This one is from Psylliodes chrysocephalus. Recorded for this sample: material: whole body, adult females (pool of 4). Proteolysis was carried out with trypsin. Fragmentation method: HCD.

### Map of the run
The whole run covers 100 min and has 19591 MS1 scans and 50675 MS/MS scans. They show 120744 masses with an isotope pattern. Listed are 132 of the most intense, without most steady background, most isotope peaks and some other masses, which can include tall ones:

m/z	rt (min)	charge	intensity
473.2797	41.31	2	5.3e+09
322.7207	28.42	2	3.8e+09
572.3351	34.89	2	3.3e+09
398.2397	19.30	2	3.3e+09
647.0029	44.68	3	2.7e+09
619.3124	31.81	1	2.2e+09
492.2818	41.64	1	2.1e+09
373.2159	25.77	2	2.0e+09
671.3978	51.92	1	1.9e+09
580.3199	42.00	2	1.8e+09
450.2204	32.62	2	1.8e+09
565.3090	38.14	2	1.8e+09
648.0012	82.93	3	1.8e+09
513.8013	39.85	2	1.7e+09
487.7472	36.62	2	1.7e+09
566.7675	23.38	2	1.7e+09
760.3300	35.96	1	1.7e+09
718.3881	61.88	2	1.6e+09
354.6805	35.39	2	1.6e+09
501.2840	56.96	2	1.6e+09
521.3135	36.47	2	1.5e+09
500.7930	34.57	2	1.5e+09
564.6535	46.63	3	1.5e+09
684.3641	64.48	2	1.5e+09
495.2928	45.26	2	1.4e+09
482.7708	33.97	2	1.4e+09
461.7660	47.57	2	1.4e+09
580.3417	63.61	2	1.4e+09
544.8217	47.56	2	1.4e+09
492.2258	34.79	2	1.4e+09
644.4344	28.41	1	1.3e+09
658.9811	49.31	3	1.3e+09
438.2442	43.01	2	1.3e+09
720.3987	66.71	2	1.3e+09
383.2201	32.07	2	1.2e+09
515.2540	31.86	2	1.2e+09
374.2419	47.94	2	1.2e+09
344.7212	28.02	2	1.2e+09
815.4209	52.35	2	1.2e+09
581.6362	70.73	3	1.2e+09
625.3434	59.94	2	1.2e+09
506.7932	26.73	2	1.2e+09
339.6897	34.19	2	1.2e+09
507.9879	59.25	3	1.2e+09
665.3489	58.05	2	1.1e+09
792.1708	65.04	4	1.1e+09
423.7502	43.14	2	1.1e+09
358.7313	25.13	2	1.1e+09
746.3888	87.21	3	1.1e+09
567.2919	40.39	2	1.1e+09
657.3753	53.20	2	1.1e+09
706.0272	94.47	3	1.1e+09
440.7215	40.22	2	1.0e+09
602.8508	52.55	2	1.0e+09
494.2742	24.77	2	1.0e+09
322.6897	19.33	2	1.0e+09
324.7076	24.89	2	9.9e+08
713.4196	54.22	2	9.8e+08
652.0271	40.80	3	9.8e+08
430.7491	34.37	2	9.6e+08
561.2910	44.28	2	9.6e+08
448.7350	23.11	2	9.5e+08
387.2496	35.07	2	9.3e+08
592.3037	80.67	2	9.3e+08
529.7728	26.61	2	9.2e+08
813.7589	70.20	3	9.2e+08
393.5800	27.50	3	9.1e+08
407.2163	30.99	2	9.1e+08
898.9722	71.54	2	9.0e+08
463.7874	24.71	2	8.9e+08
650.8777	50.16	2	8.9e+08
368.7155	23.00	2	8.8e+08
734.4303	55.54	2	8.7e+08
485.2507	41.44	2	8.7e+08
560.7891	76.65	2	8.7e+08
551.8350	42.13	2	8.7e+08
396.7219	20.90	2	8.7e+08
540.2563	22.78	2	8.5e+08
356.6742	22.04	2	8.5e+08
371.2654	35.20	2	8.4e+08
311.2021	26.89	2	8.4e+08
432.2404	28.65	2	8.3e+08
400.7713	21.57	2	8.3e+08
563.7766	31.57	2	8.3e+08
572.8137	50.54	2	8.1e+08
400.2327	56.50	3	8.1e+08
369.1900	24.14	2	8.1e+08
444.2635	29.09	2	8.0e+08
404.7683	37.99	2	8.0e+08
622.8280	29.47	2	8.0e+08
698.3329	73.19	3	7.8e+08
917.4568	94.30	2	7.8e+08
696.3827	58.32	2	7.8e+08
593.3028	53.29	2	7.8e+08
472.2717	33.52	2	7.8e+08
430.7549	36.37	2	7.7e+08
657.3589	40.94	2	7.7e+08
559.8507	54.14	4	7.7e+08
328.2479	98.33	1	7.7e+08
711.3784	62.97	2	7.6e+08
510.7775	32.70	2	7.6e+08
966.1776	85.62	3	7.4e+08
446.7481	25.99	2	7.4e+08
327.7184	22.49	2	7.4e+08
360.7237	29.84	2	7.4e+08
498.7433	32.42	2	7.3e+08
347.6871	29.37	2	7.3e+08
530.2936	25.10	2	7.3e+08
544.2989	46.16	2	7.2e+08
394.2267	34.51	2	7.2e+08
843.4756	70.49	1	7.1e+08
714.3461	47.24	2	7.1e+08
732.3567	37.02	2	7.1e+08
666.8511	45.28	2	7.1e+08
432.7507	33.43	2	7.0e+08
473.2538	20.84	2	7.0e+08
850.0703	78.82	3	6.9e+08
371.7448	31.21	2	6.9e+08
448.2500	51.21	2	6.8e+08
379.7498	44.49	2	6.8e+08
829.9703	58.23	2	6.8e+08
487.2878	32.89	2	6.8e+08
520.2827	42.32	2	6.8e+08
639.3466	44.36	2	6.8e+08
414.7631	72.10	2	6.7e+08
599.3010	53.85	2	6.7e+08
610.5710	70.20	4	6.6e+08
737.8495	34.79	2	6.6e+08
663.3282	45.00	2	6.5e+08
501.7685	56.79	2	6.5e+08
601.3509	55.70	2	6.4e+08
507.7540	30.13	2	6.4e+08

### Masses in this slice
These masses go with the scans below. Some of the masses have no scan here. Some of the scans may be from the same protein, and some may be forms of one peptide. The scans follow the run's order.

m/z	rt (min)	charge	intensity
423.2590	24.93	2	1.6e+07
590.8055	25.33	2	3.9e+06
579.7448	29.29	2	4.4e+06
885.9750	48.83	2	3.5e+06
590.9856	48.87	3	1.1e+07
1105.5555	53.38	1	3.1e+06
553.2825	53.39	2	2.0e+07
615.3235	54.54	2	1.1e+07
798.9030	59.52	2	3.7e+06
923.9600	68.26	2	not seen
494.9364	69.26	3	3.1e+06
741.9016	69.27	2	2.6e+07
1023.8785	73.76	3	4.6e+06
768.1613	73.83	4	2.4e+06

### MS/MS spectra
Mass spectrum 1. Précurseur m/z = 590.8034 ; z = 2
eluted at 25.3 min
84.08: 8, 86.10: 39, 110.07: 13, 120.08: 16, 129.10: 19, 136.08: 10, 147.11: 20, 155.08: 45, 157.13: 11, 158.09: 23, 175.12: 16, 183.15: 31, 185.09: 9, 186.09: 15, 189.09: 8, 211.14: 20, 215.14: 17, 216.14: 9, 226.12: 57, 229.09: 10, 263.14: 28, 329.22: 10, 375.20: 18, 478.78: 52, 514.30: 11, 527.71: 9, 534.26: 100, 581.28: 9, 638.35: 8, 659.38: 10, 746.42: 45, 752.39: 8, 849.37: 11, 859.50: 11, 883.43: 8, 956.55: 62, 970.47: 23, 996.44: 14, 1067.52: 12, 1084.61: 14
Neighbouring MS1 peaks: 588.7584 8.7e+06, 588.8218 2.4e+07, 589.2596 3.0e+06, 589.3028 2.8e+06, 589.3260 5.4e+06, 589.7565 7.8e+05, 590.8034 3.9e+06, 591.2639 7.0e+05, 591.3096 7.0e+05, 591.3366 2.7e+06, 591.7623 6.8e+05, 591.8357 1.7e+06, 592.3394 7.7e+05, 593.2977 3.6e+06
Fragment ions: y1 +K (147.11) | y6 (752.39) | y7 +M (883.43) | y8 +S (970.47) | y9 +P (1067.52) | y9(2+) (534.26) | b2 +IP (211.14) | y1-H2O (129.10) | a2 (183.15) | K-NH3 immonium (84.08) | L/I immonium (86.10) | Y immonium (136.08)
Likeliest peptide: IPSMQSQVYK, likely, 80%
From: Laminin subunit gamma-1 (PSYICH_LOCUS1094, A0A9P0G280), if the peptide is right

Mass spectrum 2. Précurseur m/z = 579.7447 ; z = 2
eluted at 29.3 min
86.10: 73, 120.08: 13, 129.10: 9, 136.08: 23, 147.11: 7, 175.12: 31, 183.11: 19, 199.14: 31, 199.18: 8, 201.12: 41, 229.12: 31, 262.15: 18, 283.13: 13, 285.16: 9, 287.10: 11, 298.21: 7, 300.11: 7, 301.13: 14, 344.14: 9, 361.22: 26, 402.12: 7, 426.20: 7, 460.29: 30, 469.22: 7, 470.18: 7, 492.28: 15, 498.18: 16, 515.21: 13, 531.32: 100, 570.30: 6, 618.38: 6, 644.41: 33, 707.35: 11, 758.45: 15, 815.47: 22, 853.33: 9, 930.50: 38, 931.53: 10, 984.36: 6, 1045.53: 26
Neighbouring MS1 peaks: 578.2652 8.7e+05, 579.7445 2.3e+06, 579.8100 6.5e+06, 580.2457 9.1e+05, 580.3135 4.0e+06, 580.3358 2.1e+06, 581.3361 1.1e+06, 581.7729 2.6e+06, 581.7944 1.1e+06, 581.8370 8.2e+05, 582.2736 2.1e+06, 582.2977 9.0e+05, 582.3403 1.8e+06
Fragment ions: y1 +R (175.12) | y3 +YM (469.22) | b2 +C(pyrocam)R (300.11) | b6 (853.33) | b7 +M (984.36) | F immonium (120.08) | Y immonium (136.08)
Likeliest peptide: C(pyrocam)RENFYMR, possible, 40%
From: Laminin subunit gamma-1 (PSYICH_LOCUS1094, A0A9P0G280), if the peptide is right

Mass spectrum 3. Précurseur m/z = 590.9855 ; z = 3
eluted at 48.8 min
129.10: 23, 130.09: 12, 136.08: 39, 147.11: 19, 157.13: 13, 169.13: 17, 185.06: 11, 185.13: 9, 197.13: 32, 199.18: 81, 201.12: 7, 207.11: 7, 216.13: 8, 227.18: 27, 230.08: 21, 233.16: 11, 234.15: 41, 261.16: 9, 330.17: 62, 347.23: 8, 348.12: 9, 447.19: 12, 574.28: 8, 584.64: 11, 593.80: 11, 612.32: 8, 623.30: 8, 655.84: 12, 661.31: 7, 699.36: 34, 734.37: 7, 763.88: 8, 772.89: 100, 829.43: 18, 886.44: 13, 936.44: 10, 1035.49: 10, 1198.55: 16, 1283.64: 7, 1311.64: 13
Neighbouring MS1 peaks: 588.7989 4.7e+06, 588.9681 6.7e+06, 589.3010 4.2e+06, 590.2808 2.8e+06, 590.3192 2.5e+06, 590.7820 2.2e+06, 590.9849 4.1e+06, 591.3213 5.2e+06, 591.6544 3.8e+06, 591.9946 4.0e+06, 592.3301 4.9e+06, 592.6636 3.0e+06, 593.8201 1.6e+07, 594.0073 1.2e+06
Fragment ions: y1 +K (147.11) | y2 +S (234.15) | y3 +I (347.23) | y10(2+) (612.32) | y11(2+) +S (655.84) | y12(2+) +S (699.36) | y13(2+) +F (772.89) | y14(2+) +L (829.43) | b2 +LL (227.18) | y1-H2O (129.10) | y1-NH3 (130.09) | y2-H2O (216.13) | y13-H2O(2+) (763.88) | a2 (199.18) | internal-IS (201.12) | internal-LF-CO (233.16) | internal-LF (261.16) | Y immonium (136.08)
Likeliest peptide: LLFSSPRPESFYISK, confident, 99%
From: Laminin subunit gamma-1 (PSYICH_LOCUS1094, A0A9P0G280)

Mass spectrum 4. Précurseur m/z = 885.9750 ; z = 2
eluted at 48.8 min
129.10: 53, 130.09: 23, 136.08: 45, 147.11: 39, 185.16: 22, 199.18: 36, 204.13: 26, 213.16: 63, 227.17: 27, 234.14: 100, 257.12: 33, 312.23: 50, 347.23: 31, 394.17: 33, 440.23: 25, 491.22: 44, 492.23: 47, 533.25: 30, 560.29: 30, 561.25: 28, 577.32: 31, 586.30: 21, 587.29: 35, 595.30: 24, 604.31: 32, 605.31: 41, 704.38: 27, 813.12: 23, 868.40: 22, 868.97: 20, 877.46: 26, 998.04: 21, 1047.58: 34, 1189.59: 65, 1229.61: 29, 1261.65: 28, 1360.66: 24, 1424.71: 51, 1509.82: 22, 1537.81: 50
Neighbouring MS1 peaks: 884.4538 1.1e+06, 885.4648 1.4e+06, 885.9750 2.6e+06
The same neutral mass as scan 3, at another charge and at about the same time. The peaks in common include scan 3's b2, y1, y2 and y3.
Fragment ions: y1 +K (147.11) | y2 +S (234.14) | y3 +I (347.23) | b2 +LL (227.17) | b11 (1261.65) | b12 +Y (1424.71) | b13 +I (1537.81) | y1-H2O (129.10) | y1-NH3 (130.09) | a2 (199.18) | a13 (1509.82) | parent-NH3(2+) (877.46) | Y immonium (136.08)
Likeliest peptide: LLFSSPRPESFYISK, probable, 90%
From: Laminin subunit gamma-1 (PSYICH_LOCUS1094, A0A9P0G280)

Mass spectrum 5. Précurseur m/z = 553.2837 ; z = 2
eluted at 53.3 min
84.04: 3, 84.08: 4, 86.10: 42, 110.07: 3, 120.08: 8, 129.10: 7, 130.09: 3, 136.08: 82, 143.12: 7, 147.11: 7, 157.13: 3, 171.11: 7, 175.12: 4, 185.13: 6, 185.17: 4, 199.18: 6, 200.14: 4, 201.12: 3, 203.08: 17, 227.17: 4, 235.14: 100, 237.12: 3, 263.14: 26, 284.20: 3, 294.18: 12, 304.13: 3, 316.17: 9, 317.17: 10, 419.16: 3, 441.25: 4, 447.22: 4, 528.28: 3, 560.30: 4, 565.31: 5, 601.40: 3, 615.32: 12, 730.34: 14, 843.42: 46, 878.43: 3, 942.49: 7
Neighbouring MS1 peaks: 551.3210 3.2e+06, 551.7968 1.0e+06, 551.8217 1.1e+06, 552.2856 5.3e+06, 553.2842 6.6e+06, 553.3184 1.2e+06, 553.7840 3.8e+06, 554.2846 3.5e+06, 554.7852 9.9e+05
Fragment ions: y1 +K (147.11) | y2 +F (294.18) | y3 +F (441.25) | y4 +S (528.28) | y5 +S (615.32) | y6 +D (730.34) | y7 +L (843.42) | y8 +V (942.49) | b2 +YV (263.14) | y1-H2O (129.10) | y1-NH3 (130.09) | a2 (235.14) | K-NH3 immonium (84.08) | L/I immonium (86.10) | F immonium (120.08) | Y immonium (136.08)
Likeliest peptide: YVLDSSFFK, confident, 99%
From: Laminin subunit gamma-1 (PSYICH_LOCUS1094, A0A9P0G280)

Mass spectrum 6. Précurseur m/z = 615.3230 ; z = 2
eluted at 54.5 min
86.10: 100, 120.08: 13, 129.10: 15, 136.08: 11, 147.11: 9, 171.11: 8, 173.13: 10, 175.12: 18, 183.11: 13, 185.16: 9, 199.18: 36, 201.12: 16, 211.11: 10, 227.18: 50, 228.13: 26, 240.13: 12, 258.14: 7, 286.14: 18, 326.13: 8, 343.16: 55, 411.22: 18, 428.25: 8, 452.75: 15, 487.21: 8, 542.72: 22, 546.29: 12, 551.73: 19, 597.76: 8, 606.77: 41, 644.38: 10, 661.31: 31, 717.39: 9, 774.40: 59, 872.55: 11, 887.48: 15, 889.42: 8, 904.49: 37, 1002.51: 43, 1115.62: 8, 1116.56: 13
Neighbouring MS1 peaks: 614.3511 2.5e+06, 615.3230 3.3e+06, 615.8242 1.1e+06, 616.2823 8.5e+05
Fragment ions: y1 +R (175.12) | y4 +EIE (546.29) | y5 +D (661.31) | y6 +L (774.40) | y7 +I (887.48) | y8 +D (1002.51) | y9 +N (1116.56) | b2 +LN (228.13) | b3 +D (343.16) | b2-NH3 (211.11) | b3-NH3 (326.13) | internal-IL-CO (199.18) | internal-IL (227.18) | internal-DEIE (487.21) | L/I immonium (86.10)
Likeliest peptide: LNDILDEIER, confident, 99%
From: Laminin subunit gamma-1 (PSYICH_LOCUS1094, A0A9P0G280)

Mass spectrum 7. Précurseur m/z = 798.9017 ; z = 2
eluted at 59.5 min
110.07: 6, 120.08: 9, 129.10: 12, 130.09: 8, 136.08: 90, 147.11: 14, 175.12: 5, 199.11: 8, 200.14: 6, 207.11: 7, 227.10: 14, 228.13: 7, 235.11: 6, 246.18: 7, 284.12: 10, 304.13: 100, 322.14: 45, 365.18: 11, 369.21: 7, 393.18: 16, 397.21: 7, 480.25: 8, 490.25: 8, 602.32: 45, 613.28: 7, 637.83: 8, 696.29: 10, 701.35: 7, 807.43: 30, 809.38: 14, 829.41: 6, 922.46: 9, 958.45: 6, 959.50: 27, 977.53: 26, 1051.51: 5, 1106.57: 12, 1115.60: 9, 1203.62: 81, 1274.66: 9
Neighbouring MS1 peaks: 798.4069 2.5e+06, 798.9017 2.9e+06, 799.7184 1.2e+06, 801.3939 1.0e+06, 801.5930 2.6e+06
Fragment ions: y1 +K (147.11) | y2 +V (246.18) | y4 +DE (490.25) | y7 +GFL (807.43) | y9 +GI (977.53) | y11 +PE (1203.62) | y11(2+) (602.32) | y12 +A (1274.66) | y12(2+) (637.83) | b3 +GTY (322.14) | b4 +A (393.18) | y1-H2O (129.10) | y1-NH3 (130.09) | b3-H2O (304.13) | a4 (365.18) | internal-PE-CO (199.11) | internal-YA-CO (207.11) | internal-PE (227.10) | internal-GIG (228.13) | internal-YA (235.11) | internal-PEG (284.12) | internal-PEGI (397.21) | F immonium (120.08) | Y immonium (136.08)
Likeliest peptide: GTYAPEGIGFLDEVK selected as M+1, confident, 99%
From: Laminin subunit gamma-1 (PSYICH_LOCUS1094, A0A9P0G280)

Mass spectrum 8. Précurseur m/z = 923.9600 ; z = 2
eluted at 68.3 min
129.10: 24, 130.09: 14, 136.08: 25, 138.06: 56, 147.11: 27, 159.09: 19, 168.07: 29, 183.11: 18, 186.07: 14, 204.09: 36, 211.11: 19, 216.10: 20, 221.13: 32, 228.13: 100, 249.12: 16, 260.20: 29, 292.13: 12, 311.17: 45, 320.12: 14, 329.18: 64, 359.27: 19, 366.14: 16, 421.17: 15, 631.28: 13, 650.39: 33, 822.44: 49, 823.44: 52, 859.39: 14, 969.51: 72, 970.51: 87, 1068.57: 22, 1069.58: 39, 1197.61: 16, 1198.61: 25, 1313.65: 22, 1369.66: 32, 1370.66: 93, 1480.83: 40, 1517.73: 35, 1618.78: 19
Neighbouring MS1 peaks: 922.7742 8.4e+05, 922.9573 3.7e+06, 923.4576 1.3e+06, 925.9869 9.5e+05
Fragment ions: y1 +K (147.11) | y2 +L (260.20) | y3 +V (359.27) | y5 +YQ (650.39) | y7 +GD (822.44) | y8 +F (969.51) | y9 +V (1068.57) | y10 +E (1197.61) | y12 +GD (1369.66) | b2 +LN (228.13) | b3 +T (329.18) | y1-H2O (129.10) | y1-NH3 (130.09) | b2-NH3 (211.11) | b3-H2O (311.17) | b8-NH3 (859.39) | internal-NT (216.10) | internal-TF-CO (221.13) | internal-TF (249.12) | internal-YQ (292.13) | internal-FGD (320.12) | Y immonium (136.08) | y7 isotope (823.44) | y8 isotope (970.51) | y9 isotope (1069.58) | y10 isotope (1198.61) | y12 isotope (1370.66)
Likeliest peptide: LNTFGDEVFGDYQVLK selected as M+2, confident, 99%
From: Laminin subunit gamma-1 (PSYICH_LOCUS1094, A0A9P0G280)

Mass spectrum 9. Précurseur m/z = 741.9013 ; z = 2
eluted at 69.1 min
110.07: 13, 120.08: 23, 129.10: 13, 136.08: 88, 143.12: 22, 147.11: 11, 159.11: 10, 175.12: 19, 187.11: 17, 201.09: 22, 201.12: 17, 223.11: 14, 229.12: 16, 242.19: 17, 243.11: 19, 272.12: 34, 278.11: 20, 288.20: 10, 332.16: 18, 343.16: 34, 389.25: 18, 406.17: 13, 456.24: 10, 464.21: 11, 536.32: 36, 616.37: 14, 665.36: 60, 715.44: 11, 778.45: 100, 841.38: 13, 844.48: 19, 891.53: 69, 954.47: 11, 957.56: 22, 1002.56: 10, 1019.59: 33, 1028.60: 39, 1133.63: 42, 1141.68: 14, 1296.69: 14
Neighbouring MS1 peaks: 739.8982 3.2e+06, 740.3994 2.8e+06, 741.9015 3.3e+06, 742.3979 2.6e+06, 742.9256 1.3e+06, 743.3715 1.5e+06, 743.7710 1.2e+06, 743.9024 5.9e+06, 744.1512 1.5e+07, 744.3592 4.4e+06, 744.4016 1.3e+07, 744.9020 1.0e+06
Fragment ions: y1 +R (175.12) | y2 +L (288.20) | y3 +T (389.25) | y4 +F (536.32) | y5 +E (665.36) | y6 +L (778.45) | y7 +L (891.53) | y8 +Q (1019.59) | y9 +N (1133.63) | y10 +Y (1296.69) | b2 +VS (187.11) | b4 +YN (464.21) | y8-NH3 (1002.56) | b3-H2O (332.16) | a2 (159.11) | internal-NQ (243.11) | internal-YN (278.11) | internal-YNQ (406.17) | F immonium (120.08) | Y immonium (136.08)
Likeliest peptide: VSYNQLLEFTLR, confident, 99%
From: Laminin subunit gamma-1 (PSYICH_LOCUS1094, A0A9P0G280)
Likely also present: AEAAIAIEVGEALVK/2 at m/z 742.43, with y1 (147.11) | b2 (201.09) | b3 (272.12) | b4 (343.16) | b5 (456.24) | y6 (616.37) | y7 (715.44) | y8 (844.48) | y9 (957.56) | y10 (1028.60) | y11 (1141.68)

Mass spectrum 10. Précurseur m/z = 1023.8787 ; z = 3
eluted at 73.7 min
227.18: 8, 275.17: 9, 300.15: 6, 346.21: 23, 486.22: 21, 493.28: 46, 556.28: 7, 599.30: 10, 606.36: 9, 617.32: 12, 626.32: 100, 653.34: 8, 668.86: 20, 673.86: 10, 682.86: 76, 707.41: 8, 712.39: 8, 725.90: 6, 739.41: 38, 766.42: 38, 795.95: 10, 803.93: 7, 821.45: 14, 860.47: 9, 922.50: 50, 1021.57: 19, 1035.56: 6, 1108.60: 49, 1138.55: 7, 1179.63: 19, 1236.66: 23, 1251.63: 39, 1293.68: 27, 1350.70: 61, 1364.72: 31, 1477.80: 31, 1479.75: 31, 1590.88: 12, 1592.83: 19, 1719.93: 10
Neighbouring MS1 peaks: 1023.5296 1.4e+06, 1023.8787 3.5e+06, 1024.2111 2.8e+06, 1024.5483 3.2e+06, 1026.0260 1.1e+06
Fragment ions: y2 +QK (275.17) | y3 +A (346.21) | y4 +F (493.28) | y5 +I (606.36) | y6 +T (707.41) | y7 +N (821.45) | y8 +T (922.50) | y9 +V (1021.57) | y10 +S (1108.60) | y11 +A (1179.63) | y12 +G (1236.66) | y13 +G (1293.68) | y14 +G (1350.70) | y15 +E (1479.75) | y16 +L (1592.83) | b6 (653.34) | b7 +I (766.42) | b10 +PTA (1035.56) | b12 +TD (1251.63) | b12(2+) (626.32) | b13 +I (1364.72) | b13(2+) (682.86) | b14 +I (1477.80) | b14(2+) (739.41) | b15 +L (1590.88) | b15(2+) (795.95) | b16 +E (1719.93) | b16(2+) (860.47) | b12-H2O(2+) (617.32) | b13-H2O(2+) (673.86) | internal-II (227.18) | internal-LEG (300.15) | internal-PTATD (486.22) | internal-PTATDI (599.30)
Likeliest peptide: IGDNRPIPTATDIILEGGGASVTNTIFAQK, confident, 99%
From: Laminin subunit gamma-1 (PSYICH_LOCUS1094, A0A9P0G280)

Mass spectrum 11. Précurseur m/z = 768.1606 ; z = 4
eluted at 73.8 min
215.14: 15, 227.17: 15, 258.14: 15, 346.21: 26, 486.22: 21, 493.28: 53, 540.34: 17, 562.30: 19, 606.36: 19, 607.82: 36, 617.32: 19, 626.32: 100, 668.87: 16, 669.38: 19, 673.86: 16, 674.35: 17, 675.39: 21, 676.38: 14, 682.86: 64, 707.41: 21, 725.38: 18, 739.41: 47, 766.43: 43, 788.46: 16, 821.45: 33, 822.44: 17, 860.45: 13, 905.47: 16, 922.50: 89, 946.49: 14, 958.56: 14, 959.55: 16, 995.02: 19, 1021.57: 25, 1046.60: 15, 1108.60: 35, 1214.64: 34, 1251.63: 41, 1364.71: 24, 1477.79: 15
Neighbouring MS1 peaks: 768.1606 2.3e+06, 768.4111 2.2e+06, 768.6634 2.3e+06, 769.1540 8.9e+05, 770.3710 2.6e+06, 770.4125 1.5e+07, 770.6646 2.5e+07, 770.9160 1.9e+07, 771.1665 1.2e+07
Same neutral mass as scan 10, at another charge and at about the same time. Recurring here: that scan's y3, y4, y5, y6, y7, y8, y9 and y10.
Fragment ions: y3 +AQK (346.21) | y4 +F (493.28) | y5 +I (606.36) | y6 +T (707.41) | y7 +N (821.45) | y8 +T (922.50) | y9 +V (1021.57) | y10 +S (1108.60) | b7 (766.43) | b12 (1251.63) | b12(2+) (626.32) | b13 +I (1364.71) | b13(2+) (682.86) | b14 +I (1477.79) | b14(2+) (739.41) | y8-NH3 (905.47) | b12-H2O(2+) (617.32) | b13-H2O(2+) (673.86) | b13-NH3(2+) (674.35) | a3 (258.14) | internal-TI (215.14) | internal-II (227.17) | internal-PTATD (486.22)
Likeliest peptide: IGDNRPIPTATDIILEGGGASVTNTIFAQK, probable, 90%
From: Laminin subunit gamma-1 (PSYICH_LOCUS1094, A0A9P0G280)

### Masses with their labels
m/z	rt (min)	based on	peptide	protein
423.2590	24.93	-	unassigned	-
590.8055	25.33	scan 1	IPSMQSQVYK (uncertain)	Laminin subunit gamma-1 (A0A9P0G280), if the peptide is right
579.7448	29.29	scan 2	C(pyrocam)RENFYMR (only a guess)	Laminin subunit gamma-1 (A0A9P0G280), if the peptide is right
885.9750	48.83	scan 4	LLFSSPRPESFYISK	Laminin subunit gamma-1 (A0A9P0G280)
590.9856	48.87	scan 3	LLFSSPRPESFYISK	Laminin subunit gamma-1 (A0A9P0G280)
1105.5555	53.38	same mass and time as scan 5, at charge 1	YVLDSSFFK	Laminin subunit gamma-1 (A0A9P0G280)
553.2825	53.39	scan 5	YVLDSSFFK	Laminin subunit gamma-1 (A0A9P0G280)
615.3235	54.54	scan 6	LNDILDEIER	Laminin subunit gamma-1 (A0A9P0G280)
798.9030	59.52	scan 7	GTYAPEGIGFLDEVK selected as M+1	Laminin subunit gamma-1 (A0A9P0G280)
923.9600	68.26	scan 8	LNTFGDEVFGDYQVLK selected as M+2	Laminin subunit gamma-1 (A0A9P0G280)
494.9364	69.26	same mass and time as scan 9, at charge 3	VSYNQLLEFTLR	Laminin subunit gamma-1 (A0A9P0G280)
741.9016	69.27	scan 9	VSYNQLLEFTLR	Laminin subunit gamma-1 (A0A9P0G280)
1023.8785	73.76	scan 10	IGDNRPIPTATDIILEGGGASVTNTIFAQK	Laminin subunit gamma-1 (A0A9P0G280)
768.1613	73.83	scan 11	IGDNRPIPTATDIILEGGGASVTNTIFAQK	Laminin subunit gamma-1 (A0A9P0G280)

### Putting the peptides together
- Scans 3, 4, 5, 6, 7, 8, 9, 10 and 11: 7 peptides of Laminin subunit gamma-1 (PSYICH_LOCUS1094, A0A9P0G280). These scans cover residues 138-152, 243-258, 506-514, 564-605, 651-665 and 1045-1054 of its 1610 residues. Scans 1 and 2 may belong here too.